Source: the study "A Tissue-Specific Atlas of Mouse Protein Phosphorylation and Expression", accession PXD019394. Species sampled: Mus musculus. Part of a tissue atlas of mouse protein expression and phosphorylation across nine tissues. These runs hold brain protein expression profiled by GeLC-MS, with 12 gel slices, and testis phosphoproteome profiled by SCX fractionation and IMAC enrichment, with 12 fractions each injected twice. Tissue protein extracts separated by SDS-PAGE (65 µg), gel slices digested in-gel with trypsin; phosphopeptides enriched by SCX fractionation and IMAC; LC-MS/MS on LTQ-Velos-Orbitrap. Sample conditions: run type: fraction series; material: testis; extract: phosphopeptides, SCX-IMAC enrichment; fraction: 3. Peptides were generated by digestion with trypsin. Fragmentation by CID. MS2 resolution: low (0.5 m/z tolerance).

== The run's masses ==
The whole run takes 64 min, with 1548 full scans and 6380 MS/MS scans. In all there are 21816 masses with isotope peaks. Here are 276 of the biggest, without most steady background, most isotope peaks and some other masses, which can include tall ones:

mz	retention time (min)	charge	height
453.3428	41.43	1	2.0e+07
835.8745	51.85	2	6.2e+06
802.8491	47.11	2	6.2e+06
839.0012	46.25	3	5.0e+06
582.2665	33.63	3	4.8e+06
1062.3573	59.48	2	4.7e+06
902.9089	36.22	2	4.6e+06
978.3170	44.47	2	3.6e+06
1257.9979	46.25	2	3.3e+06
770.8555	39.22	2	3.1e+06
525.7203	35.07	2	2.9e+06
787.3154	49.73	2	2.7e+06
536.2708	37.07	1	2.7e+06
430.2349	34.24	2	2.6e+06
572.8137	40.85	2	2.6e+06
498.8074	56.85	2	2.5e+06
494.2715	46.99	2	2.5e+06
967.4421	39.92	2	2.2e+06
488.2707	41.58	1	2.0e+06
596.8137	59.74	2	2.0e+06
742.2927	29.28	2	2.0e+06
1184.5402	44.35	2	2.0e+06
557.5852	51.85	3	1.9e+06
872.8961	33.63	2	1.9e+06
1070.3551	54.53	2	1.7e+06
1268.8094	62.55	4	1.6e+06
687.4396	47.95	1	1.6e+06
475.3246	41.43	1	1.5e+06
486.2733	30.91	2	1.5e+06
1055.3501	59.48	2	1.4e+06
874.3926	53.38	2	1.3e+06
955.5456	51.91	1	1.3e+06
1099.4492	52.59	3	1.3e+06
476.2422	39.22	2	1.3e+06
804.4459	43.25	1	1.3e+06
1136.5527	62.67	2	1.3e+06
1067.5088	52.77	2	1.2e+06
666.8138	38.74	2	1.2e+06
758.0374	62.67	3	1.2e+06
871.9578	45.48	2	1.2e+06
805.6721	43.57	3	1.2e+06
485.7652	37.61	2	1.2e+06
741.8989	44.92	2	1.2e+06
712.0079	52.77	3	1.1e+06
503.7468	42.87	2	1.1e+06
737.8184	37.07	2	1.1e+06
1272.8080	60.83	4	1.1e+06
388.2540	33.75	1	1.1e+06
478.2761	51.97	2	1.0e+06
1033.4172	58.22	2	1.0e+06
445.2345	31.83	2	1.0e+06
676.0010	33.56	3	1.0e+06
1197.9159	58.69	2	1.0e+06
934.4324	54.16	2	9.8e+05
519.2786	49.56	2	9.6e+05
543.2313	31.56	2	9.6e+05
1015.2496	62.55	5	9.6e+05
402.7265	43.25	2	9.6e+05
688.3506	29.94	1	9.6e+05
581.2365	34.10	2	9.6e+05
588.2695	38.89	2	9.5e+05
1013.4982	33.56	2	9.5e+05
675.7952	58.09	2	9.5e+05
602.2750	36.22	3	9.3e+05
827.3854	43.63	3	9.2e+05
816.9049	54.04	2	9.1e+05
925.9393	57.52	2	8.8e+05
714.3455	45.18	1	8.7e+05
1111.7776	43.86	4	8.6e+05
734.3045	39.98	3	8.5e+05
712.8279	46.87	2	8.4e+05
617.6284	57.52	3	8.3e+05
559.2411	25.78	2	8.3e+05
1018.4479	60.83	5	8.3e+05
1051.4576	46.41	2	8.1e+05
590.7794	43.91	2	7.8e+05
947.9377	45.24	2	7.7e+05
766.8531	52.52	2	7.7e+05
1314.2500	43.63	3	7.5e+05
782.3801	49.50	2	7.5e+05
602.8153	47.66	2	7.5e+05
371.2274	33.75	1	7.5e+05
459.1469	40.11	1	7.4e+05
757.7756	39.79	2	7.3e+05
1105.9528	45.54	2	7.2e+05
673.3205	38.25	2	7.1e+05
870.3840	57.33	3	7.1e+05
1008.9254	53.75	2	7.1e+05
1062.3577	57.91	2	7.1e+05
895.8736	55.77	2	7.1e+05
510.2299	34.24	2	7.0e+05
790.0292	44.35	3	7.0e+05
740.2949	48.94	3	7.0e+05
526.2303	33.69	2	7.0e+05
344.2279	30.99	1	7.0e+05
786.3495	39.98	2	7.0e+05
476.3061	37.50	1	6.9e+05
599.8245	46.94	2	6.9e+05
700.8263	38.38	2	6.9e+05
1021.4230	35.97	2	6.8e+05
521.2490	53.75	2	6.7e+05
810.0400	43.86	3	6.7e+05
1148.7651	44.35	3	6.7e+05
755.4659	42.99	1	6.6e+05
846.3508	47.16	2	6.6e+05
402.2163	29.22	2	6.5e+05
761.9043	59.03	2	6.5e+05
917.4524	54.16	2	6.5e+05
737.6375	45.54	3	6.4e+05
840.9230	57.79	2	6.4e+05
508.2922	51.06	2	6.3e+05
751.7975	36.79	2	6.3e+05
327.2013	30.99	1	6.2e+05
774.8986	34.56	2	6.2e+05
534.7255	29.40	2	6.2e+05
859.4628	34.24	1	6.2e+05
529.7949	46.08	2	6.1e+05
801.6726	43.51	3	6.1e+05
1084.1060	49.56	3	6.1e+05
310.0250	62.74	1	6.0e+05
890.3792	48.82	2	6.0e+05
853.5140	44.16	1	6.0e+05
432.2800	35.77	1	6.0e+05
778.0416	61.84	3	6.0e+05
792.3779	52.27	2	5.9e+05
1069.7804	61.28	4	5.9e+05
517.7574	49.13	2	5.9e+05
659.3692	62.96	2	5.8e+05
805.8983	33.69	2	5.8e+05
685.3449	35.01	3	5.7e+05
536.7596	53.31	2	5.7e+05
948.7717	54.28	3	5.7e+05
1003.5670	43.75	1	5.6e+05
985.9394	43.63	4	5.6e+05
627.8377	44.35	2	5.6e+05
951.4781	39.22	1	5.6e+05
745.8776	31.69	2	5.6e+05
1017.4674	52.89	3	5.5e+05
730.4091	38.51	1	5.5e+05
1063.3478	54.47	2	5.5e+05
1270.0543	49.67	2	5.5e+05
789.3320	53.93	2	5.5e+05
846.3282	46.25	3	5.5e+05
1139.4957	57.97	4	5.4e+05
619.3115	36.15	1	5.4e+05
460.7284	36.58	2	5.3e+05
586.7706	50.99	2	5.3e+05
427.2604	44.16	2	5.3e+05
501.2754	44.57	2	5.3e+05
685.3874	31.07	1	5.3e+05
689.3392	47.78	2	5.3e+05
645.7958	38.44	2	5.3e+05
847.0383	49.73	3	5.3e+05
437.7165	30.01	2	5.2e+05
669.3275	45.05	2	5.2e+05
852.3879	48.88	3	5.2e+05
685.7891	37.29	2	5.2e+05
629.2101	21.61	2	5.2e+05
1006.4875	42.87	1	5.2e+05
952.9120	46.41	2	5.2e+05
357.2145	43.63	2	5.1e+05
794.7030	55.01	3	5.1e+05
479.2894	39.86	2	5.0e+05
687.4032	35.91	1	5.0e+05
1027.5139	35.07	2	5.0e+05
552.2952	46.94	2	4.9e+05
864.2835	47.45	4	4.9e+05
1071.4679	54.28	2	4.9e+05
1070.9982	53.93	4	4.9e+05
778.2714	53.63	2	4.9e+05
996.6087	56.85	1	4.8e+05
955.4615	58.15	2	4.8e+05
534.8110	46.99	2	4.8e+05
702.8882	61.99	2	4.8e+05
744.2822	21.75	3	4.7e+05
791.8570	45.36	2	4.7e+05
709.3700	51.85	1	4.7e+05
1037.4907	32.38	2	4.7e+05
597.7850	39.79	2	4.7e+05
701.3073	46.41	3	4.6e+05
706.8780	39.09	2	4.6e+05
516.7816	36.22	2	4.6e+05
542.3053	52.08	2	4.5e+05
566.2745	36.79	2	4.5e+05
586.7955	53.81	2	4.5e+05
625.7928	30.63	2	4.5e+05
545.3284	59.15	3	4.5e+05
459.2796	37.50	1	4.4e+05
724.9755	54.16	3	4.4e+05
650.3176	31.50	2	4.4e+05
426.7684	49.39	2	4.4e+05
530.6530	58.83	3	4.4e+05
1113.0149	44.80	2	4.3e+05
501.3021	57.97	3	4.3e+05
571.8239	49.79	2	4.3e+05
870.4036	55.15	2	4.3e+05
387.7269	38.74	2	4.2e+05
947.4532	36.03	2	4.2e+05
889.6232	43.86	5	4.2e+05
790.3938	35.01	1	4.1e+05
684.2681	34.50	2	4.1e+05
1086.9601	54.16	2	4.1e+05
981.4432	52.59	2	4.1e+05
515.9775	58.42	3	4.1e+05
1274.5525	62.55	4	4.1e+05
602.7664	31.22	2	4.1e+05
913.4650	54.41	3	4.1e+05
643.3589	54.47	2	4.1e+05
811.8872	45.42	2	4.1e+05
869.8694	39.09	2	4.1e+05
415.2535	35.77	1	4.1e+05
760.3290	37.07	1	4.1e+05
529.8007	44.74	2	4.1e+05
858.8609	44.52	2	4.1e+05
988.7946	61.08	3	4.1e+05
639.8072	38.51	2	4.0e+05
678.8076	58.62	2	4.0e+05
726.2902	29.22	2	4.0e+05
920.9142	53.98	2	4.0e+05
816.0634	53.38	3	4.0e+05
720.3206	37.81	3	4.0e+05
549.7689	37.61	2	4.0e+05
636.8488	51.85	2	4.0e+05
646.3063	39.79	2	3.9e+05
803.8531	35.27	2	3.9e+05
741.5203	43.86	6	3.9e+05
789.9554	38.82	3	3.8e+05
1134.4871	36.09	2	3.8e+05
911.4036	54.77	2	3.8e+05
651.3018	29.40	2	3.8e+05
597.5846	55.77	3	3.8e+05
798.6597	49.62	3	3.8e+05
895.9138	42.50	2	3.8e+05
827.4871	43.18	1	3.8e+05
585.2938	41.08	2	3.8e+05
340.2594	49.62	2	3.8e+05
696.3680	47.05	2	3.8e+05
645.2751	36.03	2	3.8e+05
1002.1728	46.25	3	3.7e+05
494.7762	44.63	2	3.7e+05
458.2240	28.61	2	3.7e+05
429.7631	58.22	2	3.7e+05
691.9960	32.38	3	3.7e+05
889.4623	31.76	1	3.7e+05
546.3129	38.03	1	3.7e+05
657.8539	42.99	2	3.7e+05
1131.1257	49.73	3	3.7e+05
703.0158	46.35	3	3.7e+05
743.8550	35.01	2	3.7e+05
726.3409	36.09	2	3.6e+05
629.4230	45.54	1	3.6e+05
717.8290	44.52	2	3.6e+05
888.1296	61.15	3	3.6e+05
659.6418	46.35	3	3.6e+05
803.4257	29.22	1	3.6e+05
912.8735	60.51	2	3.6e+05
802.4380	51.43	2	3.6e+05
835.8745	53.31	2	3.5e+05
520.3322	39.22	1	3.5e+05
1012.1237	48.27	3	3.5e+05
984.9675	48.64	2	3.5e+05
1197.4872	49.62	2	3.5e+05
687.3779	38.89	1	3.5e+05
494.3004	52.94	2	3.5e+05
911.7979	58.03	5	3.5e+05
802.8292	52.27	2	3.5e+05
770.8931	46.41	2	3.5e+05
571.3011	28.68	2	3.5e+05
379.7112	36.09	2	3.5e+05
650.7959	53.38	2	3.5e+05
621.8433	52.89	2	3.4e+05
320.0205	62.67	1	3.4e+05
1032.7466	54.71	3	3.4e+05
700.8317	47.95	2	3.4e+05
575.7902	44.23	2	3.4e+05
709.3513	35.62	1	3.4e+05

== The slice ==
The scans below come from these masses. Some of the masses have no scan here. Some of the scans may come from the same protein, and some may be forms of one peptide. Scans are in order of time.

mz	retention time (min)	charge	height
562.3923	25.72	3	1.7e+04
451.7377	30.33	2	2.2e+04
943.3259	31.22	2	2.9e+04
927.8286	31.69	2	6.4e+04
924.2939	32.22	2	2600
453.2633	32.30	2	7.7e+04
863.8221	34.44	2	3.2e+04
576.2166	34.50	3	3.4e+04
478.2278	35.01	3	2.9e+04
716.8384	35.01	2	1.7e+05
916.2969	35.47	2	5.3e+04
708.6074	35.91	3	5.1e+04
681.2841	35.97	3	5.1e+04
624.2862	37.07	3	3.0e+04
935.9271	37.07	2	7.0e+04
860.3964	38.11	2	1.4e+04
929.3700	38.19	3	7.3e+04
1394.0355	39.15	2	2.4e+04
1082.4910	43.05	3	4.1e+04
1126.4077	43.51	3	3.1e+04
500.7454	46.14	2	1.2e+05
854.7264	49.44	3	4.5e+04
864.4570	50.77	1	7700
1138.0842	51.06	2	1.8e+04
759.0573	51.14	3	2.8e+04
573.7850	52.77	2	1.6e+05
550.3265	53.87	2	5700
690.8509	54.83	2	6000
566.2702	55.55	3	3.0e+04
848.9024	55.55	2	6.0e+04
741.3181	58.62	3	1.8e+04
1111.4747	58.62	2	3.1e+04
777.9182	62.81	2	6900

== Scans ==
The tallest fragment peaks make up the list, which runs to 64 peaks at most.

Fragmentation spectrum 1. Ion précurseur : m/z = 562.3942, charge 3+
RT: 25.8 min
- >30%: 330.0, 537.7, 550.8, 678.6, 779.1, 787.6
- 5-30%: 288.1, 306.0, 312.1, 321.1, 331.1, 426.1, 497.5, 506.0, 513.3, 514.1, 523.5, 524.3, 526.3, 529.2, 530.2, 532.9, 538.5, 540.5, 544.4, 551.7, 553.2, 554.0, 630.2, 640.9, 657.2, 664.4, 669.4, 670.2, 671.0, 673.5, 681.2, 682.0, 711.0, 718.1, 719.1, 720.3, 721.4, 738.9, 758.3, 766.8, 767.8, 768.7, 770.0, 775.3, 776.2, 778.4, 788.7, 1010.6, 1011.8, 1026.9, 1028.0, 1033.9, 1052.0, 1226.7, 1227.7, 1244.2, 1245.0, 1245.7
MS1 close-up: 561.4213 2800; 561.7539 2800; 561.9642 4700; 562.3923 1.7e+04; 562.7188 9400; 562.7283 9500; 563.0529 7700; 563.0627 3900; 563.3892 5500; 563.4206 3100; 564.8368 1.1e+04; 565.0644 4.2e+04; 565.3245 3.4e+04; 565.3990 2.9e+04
Interpreted peaks: none
Best hit: unassigned

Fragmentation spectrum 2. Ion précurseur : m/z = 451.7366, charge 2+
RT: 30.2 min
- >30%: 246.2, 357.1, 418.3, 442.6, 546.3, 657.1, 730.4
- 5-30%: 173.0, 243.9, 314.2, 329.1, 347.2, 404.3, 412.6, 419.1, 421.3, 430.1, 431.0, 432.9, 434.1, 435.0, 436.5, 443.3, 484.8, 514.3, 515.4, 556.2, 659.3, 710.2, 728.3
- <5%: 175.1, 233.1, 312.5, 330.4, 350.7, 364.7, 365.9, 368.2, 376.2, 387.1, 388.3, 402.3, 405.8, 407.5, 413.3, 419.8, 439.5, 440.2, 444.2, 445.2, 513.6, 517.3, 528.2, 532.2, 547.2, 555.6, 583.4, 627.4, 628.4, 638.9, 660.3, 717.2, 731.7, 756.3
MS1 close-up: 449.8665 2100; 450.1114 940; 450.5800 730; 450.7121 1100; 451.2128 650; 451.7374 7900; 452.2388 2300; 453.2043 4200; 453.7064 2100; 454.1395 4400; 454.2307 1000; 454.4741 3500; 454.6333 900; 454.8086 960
Interpreted peaks: 175.1 y1 +R; 246.2 y2 +A; 347.2 y3 +T; 418.3 y4 +A; 546.3 y5 +Q; 659.3 y6 +I; 730.4 y7 +A; 173.0 b1 +(carb)-E; 357.1 b3 +AI; 556.2 b5 +QA; 728.3 b7 +TA; 442.6 p-H2O^2+; 419.1 y4 13C; 547.2 y5 13C; 660.3 y6 13C
Best hit: (carb)-EAIQATAR
Probability correct: 90%
Next best: none

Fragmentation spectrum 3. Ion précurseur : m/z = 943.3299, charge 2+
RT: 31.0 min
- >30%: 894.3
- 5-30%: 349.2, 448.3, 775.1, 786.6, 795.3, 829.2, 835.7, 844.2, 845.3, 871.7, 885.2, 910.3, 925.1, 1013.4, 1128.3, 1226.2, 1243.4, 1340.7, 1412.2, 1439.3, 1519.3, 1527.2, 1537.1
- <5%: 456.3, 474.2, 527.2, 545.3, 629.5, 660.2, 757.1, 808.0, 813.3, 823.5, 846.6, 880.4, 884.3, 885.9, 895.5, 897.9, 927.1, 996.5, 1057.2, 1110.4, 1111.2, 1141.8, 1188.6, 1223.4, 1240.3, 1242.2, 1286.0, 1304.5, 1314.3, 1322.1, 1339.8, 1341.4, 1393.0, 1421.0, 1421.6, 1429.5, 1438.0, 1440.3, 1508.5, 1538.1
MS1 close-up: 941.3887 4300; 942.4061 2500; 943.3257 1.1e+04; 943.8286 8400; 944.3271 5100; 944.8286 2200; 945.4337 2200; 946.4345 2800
Interpreted peaks: 349.2 y3 +SDK; 448.3 y4 +V; 829.2 y7 +S(ph)DV; 1111.2 y9 +S(ph)D; 1226.2 y10 +D; 1341.4 y11 +D; 1412.2 y12 +A; 1527.2 y13 +D; 474.2 b4; 545.3 b5 +A; 660.2 b6 +D; 775.1 b7 +D; 1057.2 b9 +S(ph)D; 1537.1 b13; 1013.4 y9-H3PO4; 1128.3 y10-H3PO4; 1243.4 y11-H3PO4; 1314.3 y12-H3PO4; 1429.5 y13-H3PO4; 795.3 y14-H3PO4^2+; 527.2 b5-H2O; 757.1 b7-H2O; 1439.3 b13-H3PO4; 1519.3 b13-H2O; 844.2 b8-H3PO4 or y14^2+; 885.2 y15-H2O^2+ or y15-NH3^2+; 894.3 p-H3PO4^2+; 1440.3 b13-H3PO4 13C; 1538.1 b13 13C
Best hit: VVC(cam)DADDS(ph)DS(ph)DVVSDK
Probability correct: 98%
Next best: none

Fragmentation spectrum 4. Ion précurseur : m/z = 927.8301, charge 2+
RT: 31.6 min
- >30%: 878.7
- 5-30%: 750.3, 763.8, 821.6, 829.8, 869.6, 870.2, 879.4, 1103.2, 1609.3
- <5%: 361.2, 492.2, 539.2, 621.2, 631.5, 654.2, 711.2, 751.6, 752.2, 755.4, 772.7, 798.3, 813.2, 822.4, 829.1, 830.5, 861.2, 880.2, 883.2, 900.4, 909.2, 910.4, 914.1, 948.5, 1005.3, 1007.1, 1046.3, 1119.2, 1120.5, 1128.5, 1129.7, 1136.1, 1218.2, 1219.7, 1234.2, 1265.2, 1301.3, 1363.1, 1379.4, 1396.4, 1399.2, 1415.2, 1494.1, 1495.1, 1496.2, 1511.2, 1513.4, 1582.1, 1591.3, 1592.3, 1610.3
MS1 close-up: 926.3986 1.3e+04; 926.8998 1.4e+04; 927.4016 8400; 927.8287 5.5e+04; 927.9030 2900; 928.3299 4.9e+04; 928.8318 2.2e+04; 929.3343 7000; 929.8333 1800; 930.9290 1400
Interpreted peaks: 492.2 y4; 621.2 y5 +E; 750.3 y6 +E; 879.4 y7 +E; 1103.2 y9 +GS(ph); 1218.2 y10 +D; 1513.4 y12 +NT(ph); 821.6 y13^2+ +E; 752.2 b6; 1609.3 b13; 861.2 y7-H2O; 948.5 y8-H3PO4; 1005.3 y9-H3PO4; 1120.5 y10-H3PO4; 1301.3 y11-H3PO4; 1415.2 y12-H3PO4; 772.7 y13-H3PO4^2+; 539.2 b5-H3PO4; 654.2 b6-H3PO4; 1007.1 b9-H3PO4; 1265.2 b11-H3PO4; 1396.4 b12-H3PO4; 878.7 p-H3PO4^2+; 880.2 y7 13C; 1610.3 b13 13C
Best hit: VIENT(ph)DGS(ph)EEEMDAR
Probability correct: 99%
Next best: none

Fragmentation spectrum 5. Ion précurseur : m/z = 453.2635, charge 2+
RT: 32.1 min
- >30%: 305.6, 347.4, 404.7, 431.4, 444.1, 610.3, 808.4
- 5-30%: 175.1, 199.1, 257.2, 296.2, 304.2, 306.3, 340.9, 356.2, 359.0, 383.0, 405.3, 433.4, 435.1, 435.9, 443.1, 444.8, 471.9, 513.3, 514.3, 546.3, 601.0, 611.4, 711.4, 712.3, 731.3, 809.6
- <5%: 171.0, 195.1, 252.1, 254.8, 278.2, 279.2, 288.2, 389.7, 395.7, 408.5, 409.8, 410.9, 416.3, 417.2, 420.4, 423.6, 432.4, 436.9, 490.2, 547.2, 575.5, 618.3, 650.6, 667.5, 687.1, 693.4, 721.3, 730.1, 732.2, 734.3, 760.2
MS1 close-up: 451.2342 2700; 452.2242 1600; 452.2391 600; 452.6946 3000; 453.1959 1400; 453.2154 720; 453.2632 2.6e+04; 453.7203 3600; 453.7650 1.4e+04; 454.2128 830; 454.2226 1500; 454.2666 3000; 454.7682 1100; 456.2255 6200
Interpreted peaks: none
Best hit: no reliable match

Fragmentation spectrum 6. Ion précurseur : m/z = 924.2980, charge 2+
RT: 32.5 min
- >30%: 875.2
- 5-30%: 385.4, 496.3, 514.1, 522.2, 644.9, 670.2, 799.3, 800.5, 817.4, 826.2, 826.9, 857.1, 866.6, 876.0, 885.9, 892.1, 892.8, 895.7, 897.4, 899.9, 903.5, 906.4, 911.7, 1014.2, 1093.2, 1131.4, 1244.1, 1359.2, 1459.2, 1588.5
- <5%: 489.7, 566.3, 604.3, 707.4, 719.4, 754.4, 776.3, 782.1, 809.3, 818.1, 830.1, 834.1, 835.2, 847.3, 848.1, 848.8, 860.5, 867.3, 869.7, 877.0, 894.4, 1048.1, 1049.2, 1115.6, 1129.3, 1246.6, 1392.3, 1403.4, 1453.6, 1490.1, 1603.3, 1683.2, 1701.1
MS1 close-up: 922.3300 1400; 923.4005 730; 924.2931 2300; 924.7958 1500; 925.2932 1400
Interpreted peaks: 1014.2 y8; 1129.3 y9 +D; 1244.1 y10 +D; 834.1 b7; 1048.1 b9 +VD; 1459.2 b12 +S(ph)ED; 782.1 y6-H2O; 817.4 y7-H3PO4; 1490.1 b13-H3PO4; 1603.3 b14-H3PO4; 1683.2 b14-H2O; 875.2 p-H3PO4^2+; 1049.2 b9 13C
Best hit: SS(ph)M(ox)SDDDVDS(ph)EDELK
Probability correct: 50%
Next best: S(ph)SM(ox)SDDDVDS(ph)EDELK - 30%; SSM(ox)S(ph)DDDVDS(ph)EDELK - 15%
The doubt is over which residue is modified.

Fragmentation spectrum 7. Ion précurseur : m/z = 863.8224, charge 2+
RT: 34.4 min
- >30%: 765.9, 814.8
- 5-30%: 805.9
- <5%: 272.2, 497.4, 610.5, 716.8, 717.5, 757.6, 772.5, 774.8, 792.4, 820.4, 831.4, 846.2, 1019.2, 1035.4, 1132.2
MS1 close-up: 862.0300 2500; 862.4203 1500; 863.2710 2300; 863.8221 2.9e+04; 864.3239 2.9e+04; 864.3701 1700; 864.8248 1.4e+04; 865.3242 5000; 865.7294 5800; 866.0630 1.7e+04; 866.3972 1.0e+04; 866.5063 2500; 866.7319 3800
Interpreted peaks: 272.2 y2 +PR; 497.4 y4 +PK; 610.5 y5 +L; 1019.2 b8-H3PO4; 814.8 p-H3PO4^2+
Best hit: IS(ph)DS(ph)ES(ph)EELPKPR
Probability correct: 85%
Next best: none

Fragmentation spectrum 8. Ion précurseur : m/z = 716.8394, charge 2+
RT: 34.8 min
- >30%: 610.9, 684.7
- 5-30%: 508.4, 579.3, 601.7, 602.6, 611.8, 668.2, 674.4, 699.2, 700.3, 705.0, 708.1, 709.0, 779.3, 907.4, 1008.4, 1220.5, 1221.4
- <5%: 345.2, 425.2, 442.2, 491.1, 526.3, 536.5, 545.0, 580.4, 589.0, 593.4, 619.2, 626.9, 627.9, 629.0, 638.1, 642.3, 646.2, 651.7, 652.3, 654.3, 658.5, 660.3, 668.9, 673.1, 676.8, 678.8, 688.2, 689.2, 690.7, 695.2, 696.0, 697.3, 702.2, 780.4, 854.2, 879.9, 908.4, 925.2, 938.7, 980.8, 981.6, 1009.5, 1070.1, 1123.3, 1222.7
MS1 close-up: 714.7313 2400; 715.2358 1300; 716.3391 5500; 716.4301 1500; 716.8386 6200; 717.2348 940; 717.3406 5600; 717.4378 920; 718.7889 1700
Interpreted peaks: 345.2 y3 +VAR; 508.4 y4 +Y; 579.3 y5 +A; 779.3 y7 +AE; 1008.4 y9 +TQ; 1220.5 y11 +PD; 610.9 y11^2+; 654.3 b6; 925.2 b9 +AEA; 491.1 y4-NH3; 601.7 y11-H2O^2+; 580.4 y5 13C; 780.4 y7 13C; 1009.5 y9 13C; 1221.4 y11 13C
Best hit: PDPDTQAEAYVAR
Probability correct: 99%
Next best: none

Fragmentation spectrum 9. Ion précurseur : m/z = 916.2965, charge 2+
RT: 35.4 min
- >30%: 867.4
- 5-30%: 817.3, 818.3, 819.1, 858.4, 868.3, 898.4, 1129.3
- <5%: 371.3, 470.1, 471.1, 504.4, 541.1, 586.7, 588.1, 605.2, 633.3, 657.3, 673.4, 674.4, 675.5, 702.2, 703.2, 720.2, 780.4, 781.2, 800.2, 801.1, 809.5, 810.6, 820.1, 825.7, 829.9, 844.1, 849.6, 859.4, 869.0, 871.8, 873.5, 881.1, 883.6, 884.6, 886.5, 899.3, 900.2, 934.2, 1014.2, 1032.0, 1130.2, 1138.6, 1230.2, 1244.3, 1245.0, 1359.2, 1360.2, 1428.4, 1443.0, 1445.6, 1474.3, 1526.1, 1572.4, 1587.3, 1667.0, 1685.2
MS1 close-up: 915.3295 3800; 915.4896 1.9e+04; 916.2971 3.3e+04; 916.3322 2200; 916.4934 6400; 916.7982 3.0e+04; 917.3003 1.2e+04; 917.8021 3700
Interpreted peaks: 1129.3 y9; 1244.3 y10 +D; 703.2 b6; 818.3 b7 +D; 1032.0 b9 +VD; 702.2 y6-H3PO4; 817.3 y7-H3PO4; 898.4 y7-NH3; 1428.4 y12-H3PO4; 605.2 b6-H3PO4; 720.2 b7-H3PO4; 801.1 b7-NH3; 934.2 b9-H3PO4; 1230.2 b11-H3PO4; 1474.3 b13-H3PO4; 1587.3 b14-H3PO4; 867.4 p-H3PO4^2+; 1130.2 y9 13C
Best hit: SSMS(ph)DDDVDS(ph)EDELK
Probability correct: 55%
Next best: SS(ph)MSDDDVDS(ph)EDELK - 25%; S(ph)SMSDDDVDS(ph)EDELK - 20%
The doubt is over which residue is modified.

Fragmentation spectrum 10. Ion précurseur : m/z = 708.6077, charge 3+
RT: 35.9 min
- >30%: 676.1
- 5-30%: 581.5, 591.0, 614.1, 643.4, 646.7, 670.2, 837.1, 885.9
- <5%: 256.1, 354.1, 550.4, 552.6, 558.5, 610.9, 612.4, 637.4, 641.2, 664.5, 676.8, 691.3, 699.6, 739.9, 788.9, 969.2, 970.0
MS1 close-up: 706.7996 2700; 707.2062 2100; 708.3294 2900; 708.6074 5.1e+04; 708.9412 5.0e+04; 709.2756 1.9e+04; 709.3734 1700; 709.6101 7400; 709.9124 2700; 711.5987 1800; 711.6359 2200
Interpreted peaks: 885.9 y15^2+; 591.0 y15^3+; 969.2 y16^2+ +S(ph); 646.7 y16^3+; 837.1 y15-H3PO4^2+; 614.1 y16-H3PO4^3+; 256.1 b3-H3PO4; 676.1 p-H3PO4^3+
Best hit: DAS(ph)PPGS(ph)EPEIDRSS(ph)AIR
Probability correct: 45%
Next best: DAS(ph)PPGS(ph)EPEIDRS(ph)SAIR - 40%
The doubt is over which residue is modified.

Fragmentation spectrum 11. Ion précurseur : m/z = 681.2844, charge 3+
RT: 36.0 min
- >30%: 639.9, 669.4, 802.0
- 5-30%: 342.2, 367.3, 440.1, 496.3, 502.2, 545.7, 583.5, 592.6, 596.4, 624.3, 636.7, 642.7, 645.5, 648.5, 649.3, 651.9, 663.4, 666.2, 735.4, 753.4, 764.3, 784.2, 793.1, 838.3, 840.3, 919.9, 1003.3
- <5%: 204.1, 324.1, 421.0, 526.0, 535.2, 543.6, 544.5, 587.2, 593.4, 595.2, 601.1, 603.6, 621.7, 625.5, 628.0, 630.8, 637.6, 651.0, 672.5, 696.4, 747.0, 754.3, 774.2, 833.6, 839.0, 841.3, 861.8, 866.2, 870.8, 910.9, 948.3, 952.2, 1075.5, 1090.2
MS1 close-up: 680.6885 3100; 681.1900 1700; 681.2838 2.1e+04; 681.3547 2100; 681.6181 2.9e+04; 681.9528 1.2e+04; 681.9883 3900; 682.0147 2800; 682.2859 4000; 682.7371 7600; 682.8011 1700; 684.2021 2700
Interpreted peaks: 204.1 y2 +GK; 367.3 y3 +Y; 496.3 y4 +E; 624.3 y5 +Q; 840.3 y7 +SE; 1003.3 y8 +Y; 502.2 y8^2+; 545.7 y9^2+ +S; 639.9 y11^2+ +ST; 696.4 y12^2+ +L; 802.0 y14^2+ +PN; 440.1 b4; 764.3 b7 +PNL; 838.3 b15^2+; 919.9 b16^2+ +Y; 948.3 b17^2+ +G; 735.4 y6-H2O; 793.1 y14-H2O^2+; 342.2 b4-H3PO4; 870.8 b16-H3PO4^2+; 596.4 y10^2+ or b12-H3PO4^2+; 636.7 b12-H2O^2+ or b12-NH3^2+; 753.4 y6 or b8-H3PO4; 625.5 y5 13C; 841.3 y7 13C
Best hit: GS(ph)SQPNLSTSYSEQEYGK
Probability correct: 75%
Next best: GSS(ph)QPNLSTSYSEQEYGK - 20%
The doubt is over which residue is modified.

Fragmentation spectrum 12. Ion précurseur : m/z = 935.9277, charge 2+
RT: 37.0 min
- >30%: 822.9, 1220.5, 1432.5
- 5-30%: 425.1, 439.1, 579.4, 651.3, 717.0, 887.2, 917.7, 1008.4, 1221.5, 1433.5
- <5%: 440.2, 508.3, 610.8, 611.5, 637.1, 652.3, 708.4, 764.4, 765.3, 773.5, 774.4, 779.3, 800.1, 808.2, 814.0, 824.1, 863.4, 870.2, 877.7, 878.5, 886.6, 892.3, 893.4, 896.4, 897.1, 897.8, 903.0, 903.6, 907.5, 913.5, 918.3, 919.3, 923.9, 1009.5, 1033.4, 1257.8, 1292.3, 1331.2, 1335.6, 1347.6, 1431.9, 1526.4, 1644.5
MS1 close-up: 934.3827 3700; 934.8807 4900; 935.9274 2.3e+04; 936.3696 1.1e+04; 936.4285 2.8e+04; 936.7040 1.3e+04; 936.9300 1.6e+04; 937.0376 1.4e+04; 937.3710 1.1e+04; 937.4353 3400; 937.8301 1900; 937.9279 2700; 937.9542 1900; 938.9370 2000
Against scan 8, the neutral mass is about 438.18 Da heavier. Recurring here: that scan's y5, y7, y9, y11 and y11^2+.
Interpreted peaks: 579.4 y5; 779.3 y7 +AE; 1008.4 y9 +TQ; 1220.5 y11 +PD; 610.8 y11^2+; 1432.5 y13 +PD; 717.0 y13^2+; 1644.5 y15 +PD; 822.9 y15^2+; 887.2 y16^2+ +E; 439.1 b4; 651.3 b6 +PD; 863.4 b8 +PD; 1292.3 b12; 440.2 b4 13C; 652.3 b6 13C; 1009.5 y9 13C; 1221.5 y11 13C; 1433.5 y13 13C
Best hit: PEPDPDPDTQAEAYVAR
Probability correct: 99%
Next best: none

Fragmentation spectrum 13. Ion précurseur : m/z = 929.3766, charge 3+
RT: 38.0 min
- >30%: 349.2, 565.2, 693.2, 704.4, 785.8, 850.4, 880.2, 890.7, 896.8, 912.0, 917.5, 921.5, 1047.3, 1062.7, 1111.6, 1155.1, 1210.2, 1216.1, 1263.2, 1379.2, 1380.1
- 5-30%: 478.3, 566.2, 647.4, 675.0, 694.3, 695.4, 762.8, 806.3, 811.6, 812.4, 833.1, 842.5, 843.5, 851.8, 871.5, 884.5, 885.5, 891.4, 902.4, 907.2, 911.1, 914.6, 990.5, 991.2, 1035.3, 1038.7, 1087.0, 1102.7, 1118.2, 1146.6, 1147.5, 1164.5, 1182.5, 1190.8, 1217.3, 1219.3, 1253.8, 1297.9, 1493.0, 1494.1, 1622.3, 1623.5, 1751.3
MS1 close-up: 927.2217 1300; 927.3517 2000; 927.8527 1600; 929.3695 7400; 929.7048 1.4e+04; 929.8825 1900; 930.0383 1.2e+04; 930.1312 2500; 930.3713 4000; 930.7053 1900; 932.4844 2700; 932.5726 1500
Interpreted peaks: 349.2 y3 +SSR; 478.3 y4 +E; 565.2 y5 +S; 693.2 y6 +Q; 806.3 y7 +I; 921.5 y8 +D; 1035.3 y9 +N; 1164.5 y10 +E; 647.4 y11^2+ +E; 704.4 y12^2+ +N; 785.8 y13^2+ +Y; 850.4 y14^2+ +E; 914.6 y15^2+ +E; 1379.2 b11; 811.6 b13^2+ +NE; 991.2 b16^2+ +END; 1047.3 b17^2+ +I; 1111.6 b18^2+ +Q; 1155.1 b19^2+ +S; 1219.3 b20^2+ +E; 1263.2 b21^2+ +S; 695.4 y12-H2O^2+; 566.2 y5 13C; 694.3 y6 13C; 1380.1 b11 13C
Best hit: Y(ph)LEAANSEEEYNEENDIQSESSR
Probability correct: 60%
Next best: YLEAANS(ph)EEEYNEENDIQSESSR - 30%
The doubt is over which residue is modified.

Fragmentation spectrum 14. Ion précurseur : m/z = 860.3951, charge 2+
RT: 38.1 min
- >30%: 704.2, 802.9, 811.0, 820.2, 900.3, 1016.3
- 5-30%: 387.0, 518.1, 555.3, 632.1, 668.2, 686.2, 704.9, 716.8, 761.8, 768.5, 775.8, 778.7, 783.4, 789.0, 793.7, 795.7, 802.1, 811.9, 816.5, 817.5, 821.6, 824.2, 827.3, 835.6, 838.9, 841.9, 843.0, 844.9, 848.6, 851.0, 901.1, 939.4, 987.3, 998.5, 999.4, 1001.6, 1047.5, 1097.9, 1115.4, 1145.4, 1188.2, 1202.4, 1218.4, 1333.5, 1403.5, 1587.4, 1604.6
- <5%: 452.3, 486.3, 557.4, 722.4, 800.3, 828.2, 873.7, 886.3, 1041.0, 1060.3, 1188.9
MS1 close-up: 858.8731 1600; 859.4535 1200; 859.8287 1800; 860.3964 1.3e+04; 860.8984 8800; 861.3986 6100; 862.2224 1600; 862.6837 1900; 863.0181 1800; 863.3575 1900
Interpreted peaks: 820.2 y8; 1016.3 y10 +PV; 1145.4 y11 +E; 1333.5 y13 +MG; 387.0 b4; 704.2 b7 +MGE; 900.3 b9 +PV; 987.3 b10 +S; 1115.4 b11 +Q; 1403.5 b14 +SSN; 1604.6 b16 +SN; 998.5 y10-H2O; 686.2 b7-H2O; 518.1 y5 or b5; 1202.4 y12 or b12; 901.1 b9 13C
Best hit: SSIVMGEPVSQSSNSNP
Probability correct: 99%
Next best: none

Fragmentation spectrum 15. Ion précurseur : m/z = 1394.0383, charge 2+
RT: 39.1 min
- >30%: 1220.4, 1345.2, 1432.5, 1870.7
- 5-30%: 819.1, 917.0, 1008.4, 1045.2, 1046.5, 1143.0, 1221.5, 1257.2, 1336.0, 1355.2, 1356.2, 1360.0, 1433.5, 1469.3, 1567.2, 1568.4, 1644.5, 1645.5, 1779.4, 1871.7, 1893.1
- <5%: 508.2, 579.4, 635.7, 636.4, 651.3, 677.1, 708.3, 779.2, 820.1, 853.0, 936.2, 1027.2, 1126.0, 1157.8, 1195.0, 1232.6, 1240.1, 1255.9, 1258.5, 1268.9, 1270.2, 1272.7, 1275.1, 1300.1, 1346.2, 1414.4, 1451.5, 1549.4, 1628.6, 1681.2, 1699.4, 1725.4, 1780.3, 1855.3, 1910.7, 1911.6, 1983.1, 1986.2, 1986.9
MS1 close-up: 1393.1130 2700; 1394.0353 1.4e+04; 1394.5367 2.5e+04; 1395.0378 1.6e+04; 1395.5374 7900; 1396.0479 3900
Relative to scan 12, the neutral mass is about 916.22 Da heavier. The peaks in common include scan 12's y7, y9, y11, y13 and y15. Moved by the same mass: scan 12's b4 to 1355.2 (b11 here), b6 to 1567.2 (b13 here), b8 to 1779.4 (b15 here).
Interpreted peaks: 508.2 y4; 708.3 y6 +EA; 779.2 y7 +A; 1008.4 y9 +TQ; 1220.4 y11 +PD; 1432.5 y13 +PD; 1644.5 y15 +PD; 1870.7 y17 +PE; 917.0 b7; 1143.0 b9 +PE; 1240.1 b10 +P; 1355.2 b11 +D; 1567.2 b13 +PD; 1779.4 b15 +PD; 1414.4 y13-H2O; 819.1 b7-H3PO4; 1045.2 b9-H3PO4; 1257.2 b11-H3PO4; 1469.3 b13-H3PO4; 1549.4 b13-H2O; 1345.2 p-H3PO4^2+; 820.1 b7-H3PO4 13C; 1221.5 y11 13C; 1356.2 b11 13C; 1433.5 y13 13C; 1645.5 y15 13C; 1780.3 b15 13C; 1871.7 y17 13C
Best hit: SC(cam)EEES(ph)DPEPDPDPDTQAEAYVAR
Probability correct: 55%
Next best: S(ph)C(cam)EEESDPEPDPDPDTQAEAYVAR - 45%
The doubt is over which residue is modified.

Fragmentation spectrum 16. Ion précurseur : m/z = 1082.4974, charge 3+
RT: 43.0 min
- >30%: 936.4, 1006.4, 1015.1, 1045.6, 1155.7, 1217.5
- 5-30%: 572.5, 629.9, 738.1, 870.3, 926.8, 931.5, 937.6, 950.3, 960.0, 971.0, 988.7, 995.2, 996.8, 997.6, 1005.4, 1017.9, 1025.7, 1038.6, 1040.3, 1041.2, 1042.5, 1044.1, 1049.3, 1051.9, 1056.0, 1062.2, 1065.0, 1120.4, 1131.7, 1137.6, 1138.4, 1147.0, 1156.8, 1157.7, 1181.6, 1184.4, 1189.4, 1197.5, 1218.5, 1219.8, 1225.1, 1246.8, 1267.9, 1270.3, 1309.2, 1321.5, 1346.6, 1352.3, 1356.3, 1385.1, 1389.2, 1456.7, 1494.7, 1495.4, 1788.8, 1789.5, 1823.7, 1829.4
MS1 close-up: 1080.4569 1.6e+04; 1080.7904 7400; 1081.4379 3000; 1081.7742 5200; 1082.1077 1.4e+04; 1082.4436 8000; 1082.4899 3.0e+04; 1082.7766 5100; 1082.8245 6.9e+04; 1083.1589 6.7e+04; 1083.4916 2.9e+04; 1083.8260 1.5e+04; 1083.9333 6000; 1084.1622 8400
Interpreted peaks: 936.4 y8; 1049.3 y9 +L; 1120.4 y10 +A; 1217.5 y11 +P; 931.5 y18^2+; 1045.6 y20^2+ +PM; 1131.7 y22^2+ +TA; 1267.9 y25^2+ +ASN; 870.3 b9; 1015.1 b21^2+; 1155.7 b24^2+ +PAL; 1346.6 b28^2+; 1006.4 b21-H2O^2+; 996.8 y20-H3PO4^2+ or y19^2+; 937.6 y8 13C; 1218.5 y11 13C
Best hit: ESEPTPAASNTAPMDTTGAQAPALPTPST(ph)PEK
Probability correct: 60%
Next best: ESEPTPAASNTAPMDTTGAQAPALPTPS(ph)TPEK - 15%; ESEPTPAASNTAPMDTTGAQAPALPT(ph)PSTPEK - 10%
The doubt is over which residue is modified.

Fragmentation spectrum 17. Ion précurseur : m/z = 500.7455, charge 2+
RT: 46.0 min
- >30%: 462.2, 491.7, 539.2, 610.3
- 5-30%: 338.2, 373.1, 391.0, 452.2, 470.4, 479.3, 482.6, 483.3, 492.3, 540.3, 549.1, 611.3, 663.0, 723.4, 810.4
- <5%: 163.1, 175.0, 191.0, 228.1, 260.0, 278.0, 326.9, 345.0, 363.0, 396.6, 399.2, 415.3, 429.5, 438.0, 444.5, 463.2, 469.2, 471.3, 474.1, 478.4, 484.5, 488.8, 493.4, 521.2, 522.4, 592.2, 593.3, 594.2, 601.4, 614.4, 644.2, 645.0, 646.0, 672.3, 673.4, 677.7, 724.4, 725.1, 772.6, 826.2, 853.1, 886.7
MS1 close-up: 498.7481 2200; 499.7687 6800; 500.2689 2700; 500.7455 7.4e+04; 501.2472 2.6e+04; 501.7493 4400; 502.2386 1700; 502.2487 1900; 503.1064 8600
Interpreted peaks: 338.2 y2 +YR; 452.2 y3 +N; 539.2 y4 +S; 610.3 y5 +A; 723.4 y6 +I; 810.4 y7 +S; 191.0 b1 +(carb)-F; 391.0 b3 +SI; 462.2 b4 +A; 549.1 b5 +S; 826.2 b7 +NY; 592.2 y5-H2O; 373.1 b3-H2O; 491.7 p-H2O^2+; 463.2 b4 13C; 540.3 y4 13C; 611.3 y5 13C; 724.4 y6 13C
Best hit: (carb)-FSIASNYR
Probability correct: 90%
Next best: none

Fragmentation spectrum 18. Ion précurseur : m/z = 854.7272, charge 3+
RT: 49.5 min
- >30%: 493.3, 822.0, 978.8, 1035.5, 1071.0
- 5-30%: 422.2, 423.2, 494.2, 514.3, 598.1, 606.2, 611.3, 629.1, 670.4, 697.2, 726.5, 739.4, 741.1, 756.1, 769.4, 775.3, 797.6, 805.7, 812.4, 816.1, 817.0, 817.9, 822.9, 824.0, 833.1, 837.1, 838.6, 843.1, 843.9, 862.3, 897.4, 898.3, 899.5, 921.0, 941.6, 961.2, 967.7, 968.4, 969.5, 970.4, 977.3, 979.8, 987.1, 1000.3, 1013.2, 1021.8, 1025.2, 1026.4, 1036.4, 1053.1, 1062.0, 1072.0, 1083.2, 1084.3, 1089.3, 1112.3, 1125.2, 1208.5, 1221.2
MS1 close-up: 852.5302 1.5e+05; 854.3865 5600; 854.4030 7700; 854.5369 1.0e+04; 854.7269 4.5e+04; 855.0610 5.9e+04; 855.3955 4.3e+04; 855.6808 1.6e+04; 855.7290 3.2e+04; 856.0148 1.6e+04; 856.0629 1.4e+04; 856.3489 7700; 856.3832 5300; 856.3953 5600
Interpreted peaks: 422.2 y3 +FQK; 493.3 y4 +A; 606.2 y5 +L; 769.4 y6 +Y; 898.3 y7 +E; 967.7 y16^2+; 1125.2 y19^2+ +TVD; 514.3 b5; 833.1 b15^2+; 897.4 b16^2+ +E; 978.8 b17^2+ +Y; 1035.5 b18^2+ +L; 1071.0 b19^2+ +A; 1208.5 b21^2+ +FQ; 1062.0 b19-H2O^2+; 822.0 p-H3PO4^3+; 494.2 y4 13C
Best hit: LLSTVDQES(ph)PAQEDAEYLAFQK
Probability correct: 95%
Next best: none

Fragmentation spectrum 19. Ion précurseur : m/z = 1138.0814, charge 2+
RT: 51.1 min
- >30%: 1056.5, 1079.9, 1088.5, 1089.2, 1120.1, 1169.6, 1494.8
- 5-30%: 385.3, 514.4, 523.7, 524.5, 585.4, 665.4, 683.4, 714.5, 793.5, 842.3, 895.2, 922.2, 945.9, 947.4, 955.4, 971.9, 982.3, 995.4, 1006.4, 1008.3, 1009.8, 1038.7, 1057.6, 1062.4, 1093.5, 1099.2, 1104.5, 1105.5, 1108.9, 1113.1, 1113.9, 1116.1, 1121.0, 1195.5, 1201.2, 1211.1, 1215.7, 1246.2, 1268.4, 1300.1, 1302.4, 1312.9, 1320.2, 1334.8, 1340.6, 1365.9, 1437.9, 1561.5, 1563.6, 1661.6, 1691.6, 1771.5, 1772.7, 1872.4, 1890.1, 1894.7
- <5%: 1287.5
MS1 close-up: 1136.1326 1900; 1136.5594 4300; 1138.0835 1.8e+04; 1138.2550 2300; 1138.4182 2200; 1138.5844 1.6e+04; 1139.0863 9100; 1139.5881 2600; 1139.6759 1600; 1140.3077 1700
Interpreted peaks: 385.3 y3 +PIR; 514.4 y4 +E; 714.5 y6 +EA; 842.3 y7 +Q; 955.4 y8 +L; 1056.5 y9 +T; 1169.6 y10 +I; 1268.4 y11 +V; 1494.8 y13 +PE; 1661.6 y14 +S(ph); 995.4 y17^2+ +TVQ; 1561.5 b14; 1563.6 y14-H3PO4; 1772.7 y15-NH3; 982.3 y18-H3PO4^2+; 683.4 b7-H3PO4; 1008.3 b10-H3PO4; 1302.4 b12-H2O; 1890.1 b18-H3PO4; 1089.2 p-H3PO4^2+; 1057.6 y9 13C
Best hit: TLATVQS(ph)PEVITLQEAEPIR
Probability correct: 98%
Next best: none

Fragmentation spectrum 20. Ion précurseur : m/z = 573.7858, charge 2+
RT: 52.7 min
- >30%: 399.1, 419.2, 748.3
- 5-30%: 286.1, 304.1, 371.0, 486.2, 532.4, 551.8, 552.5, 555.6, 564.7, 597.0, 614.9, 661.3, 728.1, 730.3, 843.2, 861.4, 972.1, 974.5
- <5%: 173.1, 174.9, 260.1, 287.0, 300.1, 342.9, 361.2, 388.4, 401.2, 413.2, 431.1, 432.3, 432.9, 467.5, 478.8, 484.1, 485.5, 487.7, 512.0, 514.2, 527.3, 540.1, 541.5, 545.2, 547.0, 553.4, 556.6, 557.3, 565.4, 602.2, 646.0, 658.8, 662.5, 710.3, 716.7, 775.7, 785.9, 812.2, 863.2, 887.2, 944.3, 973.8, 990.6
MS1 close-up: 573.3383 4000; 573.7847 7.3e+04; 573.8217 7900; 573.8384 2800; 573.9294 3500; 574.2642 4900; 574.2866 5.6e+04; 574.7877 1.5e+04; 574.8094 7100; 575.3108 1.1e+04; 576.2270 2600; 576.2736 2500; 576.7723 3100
Interpreted peaks: 174.9 y1 +R; 304.1 y2 +E; 419.2 y3 +D; 532.4 y4 +L; 661.3 y5 +E; 748.3 y6 +S; 861.4 y7 +I; 431.1 y7^2+; 974.5 y8 +L; 487.7 y8^2+; 173.1 b1 +(carb)-E; 286.1 b2 +L; 399.1 b3 +I; 486.2 b4 +S; 843.2 b7 +ELD; 401.2 y3-H2O; 514.2 y4-H2O; 730.3 y6-H2O; 564.7 p-H2O^2+; 662.5 y5 13C
Best hit: (carb)-ELISELDER
Probability correct: 90%
Next best: none

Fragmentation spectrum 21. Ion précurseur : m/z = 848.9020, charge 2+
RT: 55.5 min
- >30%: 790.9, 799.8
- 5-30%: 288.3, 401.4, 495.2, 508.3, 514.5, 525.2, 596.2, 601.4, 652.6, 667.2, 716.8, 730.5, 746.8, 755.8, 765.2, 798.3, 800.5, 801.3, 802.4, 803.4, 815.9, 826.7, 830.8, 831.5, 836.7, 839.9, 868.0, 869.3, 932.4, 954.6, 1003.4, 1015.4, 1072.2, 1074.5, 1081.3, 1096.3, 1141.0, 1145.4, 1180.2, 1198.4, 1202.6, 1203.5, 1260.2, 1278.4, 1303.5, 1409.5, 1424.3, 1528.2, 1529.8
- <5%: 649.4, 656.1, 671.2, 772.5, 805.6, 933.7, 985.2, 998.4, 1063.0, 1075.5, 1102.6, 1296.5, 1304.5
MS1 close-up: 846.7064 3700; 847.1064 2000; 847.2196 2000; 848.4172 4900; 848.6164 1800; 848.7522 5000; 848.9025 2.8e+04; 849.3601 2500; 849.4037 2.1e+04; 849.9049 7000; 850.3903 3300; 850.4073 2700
Interpreted peaks: 288.3 y2 +IR; 401.4 y3 +I; 514.5 y4 +I; 601.4 y5 +S; 730.5 y6 +E; 932.4 y8 +MA; 1003.4 y9 +A; 1074.5 y10 +A; 1145.4 y11 +A; 1202.6 y12 +G; 1303.5 y13 +T; 716.8 y14^2+ +E; 1529.8 y15 +P; 495.2 b4; 765.2 b8; 1096.3 b11 +MAE; 1296.5 b13 +SI; 1409.5 b14 +I; 525.2 b6-H3PO4; 596.2 b7-H3PO4; 667.2 b8-H3PO4; 798.3 b9-H3PO4; 869.3 b10-H3PO4; 998.4 b11-H3PO4; 1198.4 b13-H3PO4; 1278.4 b13-H2O; 799.8 p-H3PO4^2+; 839.9 p-H2O^2+; 1075.5 y10 13C; 1203.5 y12 13C; 1304.5 y13 13C
Best hit: S(ph)PETGAAAMAESIIIR
Probability correct: 98%
Next best: none

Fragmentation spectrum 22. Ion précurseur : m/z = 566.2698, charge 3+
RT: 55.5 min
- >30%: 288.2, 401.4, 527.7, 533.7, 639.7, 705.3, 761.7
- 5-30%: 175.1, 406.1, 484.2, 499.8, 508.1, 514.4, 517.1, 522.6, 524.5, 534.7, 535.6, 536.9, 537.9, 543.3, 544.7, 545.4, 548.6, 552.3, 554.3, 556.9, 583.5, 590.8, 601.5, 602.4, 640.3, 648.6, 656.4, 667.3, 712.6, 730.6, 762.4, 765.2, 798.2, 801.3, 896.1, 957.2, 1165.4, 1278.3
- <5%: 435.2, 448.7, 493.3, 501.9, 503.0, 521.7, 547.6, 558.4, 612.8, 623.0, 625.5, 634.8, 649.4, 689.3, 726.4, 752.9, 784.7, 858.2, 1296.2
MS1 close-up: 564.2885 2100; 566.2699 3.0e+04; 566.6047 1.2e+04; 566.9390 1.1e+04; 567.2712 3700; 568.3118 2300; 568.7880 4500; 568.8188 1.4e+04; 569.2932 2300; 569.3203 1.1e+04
Same neutral mass as scan 21, at another charge and at about the same time. Recurring here: that scan's b8, y2, y3, y4, y5 and y6.
Interpreted peaks: 175.1 y1 +R; 288.2 y2 +I; 401.4 y3 +I; 514.4 y4 +I; 601.5 y5 +S; 730.6 y6 +E; 801.3 y7 +A; 537.9 y10^2+ +AAM; 552.3 b5; 765.2 b8 +AAA; 448.7 b9^2+ +M; 484.2 b10^2+ +A; 548.6 b11^2+ +E; 705.3 b14^2+ +SII; 761.7 b15^2+ +I; 493.3 y9-H2O^2+; 667.3 b8-H3PO4; 798.2 b9-H3PO4; 435.2 b10-H3PO4^2+; 499.8 b11-H3PO4^2+; 1165.4 b12-H2O; 543.3 b12-H3PO4^2+; 639.7 b13-H2O^2+; 656.4 b14-H3PO4^2+; 752.9 b15-H2O^2+; 583.5 b12-H2O^2+ or y5-H2O; 533.7 p-H3PO4^3+; 602.4 y5 13C
Best hit: S(ph)PETGAAAMAESIIIR
Probability correct: 98%
Next best: none

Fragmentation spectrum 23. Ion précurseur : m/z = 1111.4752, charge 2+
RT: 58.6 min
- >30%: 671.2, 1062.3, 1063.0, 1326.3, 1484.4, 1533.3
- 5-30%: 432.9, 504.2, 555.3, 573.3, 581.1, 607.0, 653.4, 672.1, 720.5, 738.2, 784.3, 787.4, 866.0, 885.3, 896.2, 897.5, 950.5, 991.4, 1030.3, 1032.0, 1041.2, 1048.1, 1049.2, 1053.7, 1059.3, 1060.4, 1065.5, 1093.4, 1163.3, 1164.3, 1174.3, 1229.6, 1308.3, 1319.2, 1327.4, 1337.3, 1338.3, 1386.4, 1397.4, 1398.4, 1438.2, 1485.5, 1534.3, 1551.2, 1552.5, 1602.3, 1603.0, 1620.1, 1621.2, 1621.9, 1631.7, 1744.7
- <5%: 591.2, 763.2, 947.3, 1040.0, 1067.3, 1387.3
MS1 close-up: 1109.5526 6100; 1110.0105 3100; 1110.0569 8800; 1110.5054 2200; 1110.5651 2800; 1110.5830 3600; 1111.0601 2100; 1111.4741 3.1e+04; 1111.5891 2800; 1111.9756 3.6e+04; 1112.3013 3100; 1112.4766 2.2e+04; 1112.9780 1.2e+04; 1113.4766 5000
Interpreted peaks: 504.2 y4; 671.2 y5 +S(ph); 784.3 y6 +I; 885.3 y7 +T; 1163.3 y9 +DY; 1326.3 y10 +Y; 1397.4 y11 +A; 1484.4 y12 +S; 1744.7 y14 +LF; 591.2 b6; 738.2 b7 +F; 896.2 b9 +SA; 1059.3 b10 +Y; 1174.3 b11 +D; 1337.3 b12 +Y; 787.4 y7-H3PO4; 1030.3 y8-H2O; 1308.3 y10-H2O; 1386.4 y12-H3PO4; 991.4 y17-H3PO4^2+; 1041.2 b10-H2O; 1319.2 b12-H2O; 1063.0 p-H3PO4^2+; 672.1 y5 13C; 1060.4 b10 13C; 1164.3 y9 13C; 1327.4 y10 13C; 1338.3 b12 13C; 1387.3 y12-H3PO4 13C; 1398.4 y11 13C; 1485.5 y12 13C
Best hit: AAGYDLFSAYDYTIS(ph)PMEK
Probability correct: 99%
Next best: none

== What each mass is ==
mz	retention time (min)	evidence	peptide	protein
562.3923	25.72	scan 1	unknown	-
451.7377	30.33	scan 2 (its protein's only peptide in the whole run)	(carb)-EAIQATAR	Dnpep (rests on one peptide)
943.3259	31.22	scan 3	VVC(cam)DADDS(ph)DS(ph)DVVSDK	Iws1
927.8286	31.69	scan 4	VIENT(ph)DGS(ph)EEEMDAR	Myh11
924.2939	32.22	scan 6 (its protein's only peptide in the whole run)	SS(ph)M(ox)SDDDVDS(ph)EDELK (site uncertain)	Nol8 (rests on one peptide)
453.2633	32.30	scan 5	unknown	-
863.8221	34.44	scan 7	IS(ph)DS(ph)ES(ph)EELPKPR	Iws1
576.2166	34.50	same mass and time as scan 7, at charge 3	IS(ph)DS(ph)ES(ph)EELPKPR	Iws1
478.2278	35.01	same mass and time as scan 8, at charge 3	PDPDTQAEAYVAR	Fbxw9
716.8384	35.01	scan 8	PDPDTQAEAYVAR	Fbxw9
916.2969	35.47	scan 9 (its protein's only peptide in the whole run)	SSMS(ph)DDDVDS(ph)EDELK (site uncertain)	Nol8 (rests on one peptide)
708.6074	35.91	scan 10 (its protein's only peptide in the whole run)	DAS(ph)PPGS(ph)EPEIDRSS(ph)AIR (site uncertain)	Ott (rests on one peptide)
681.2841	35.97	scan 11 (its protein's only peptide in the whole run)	GS(ph)SQPNLSTSYSEQEYGK (site uncertain)	Epn2 (rests on one peptide)
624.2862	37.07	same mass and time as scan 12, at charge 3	PEPDPDPDTQAEAYVAR	Fbxw9
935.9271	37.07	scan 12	PEPDPDPDTQAEAYVAR	Fbxw9
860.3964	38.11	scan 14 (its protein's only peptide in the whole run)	SSIVMGEPVSQSSNSNP	Pnpt1 (rests on one peptide)
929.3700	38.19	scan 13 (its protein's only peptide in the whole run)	Y(ph)LEAANSEEEYNEENDIQSESSR (site uncertain)	Ott (rests on one peptide)
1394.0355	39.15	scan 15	SC(cam)EEES(ph)DPEPDPDPDTQAEAYVAR (site uncertain)	Fbxw9
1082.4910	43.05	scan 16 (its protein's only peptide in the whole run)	ESEPTPAASNTAPMDTTGAQAPALPTPST(ph)PEK (site uncertain)	Hsf1 (rests on one peptide)
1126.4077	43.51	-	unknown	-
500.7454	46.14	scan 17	(carb)-FSIASNYR	Serpina3k
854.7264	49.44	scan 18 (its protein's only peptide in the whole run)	LLSTVDQES(ph)PAQEDAEYLAFQK	Zgpat (rests on one peptide)
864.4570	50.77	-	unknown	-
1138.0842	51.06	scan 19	TLATVQS(ph)PEVITLQEAEPIR	Rec8
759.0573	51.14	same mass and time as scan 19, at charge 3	TLATVQS(ph)PEVITLQEAEPIR	Rec8
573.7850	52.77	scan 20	(carb)-ELISELDER	Serpina3k
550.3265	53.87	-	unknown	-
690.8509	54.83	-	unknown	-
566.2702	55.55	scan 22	S(ph)PETGAAAMAESIIIR	Nploc4
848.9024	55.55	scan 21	S(ph)PETGAAAMAESIIIR	Nploc4
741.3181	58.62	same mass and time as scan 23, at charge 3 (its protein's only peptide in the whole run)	AAGYDLFSAYDYTIS(ph)PMEK	Dut (rests on one peptide)
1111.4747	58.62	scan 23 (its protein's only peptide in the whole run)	AAGYDLFSAYDYTIS(ph)PMEK	Dut (rests on one peptide)
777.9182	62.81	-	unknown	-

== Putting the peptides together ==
- Scans 3 and 7: 2 peptides of Protein IWS1 homolog (Iws1, Q8C1D8). These scans cover residues 182-194 and 359-374 of its 766 residues.
- Scans 8, 12 and 15: 3 peptides of F-box/WD repeat-containing protein 9 (Fbxw9, F8VPX2). These scans cover residues 13-36 of its 458 residues.
- Scans 10 and 13: 2 peptides of Ott protein (Ott, Q62012). These scans cover residues 13-35 and 382-399 of its 449 residues.
- Scans 17 and 20: 2 peptides of Serine protease inhibitor A3K (Serpina3k, P07759). These scans cover residues 193-201 and 315-322 of its 418 residues.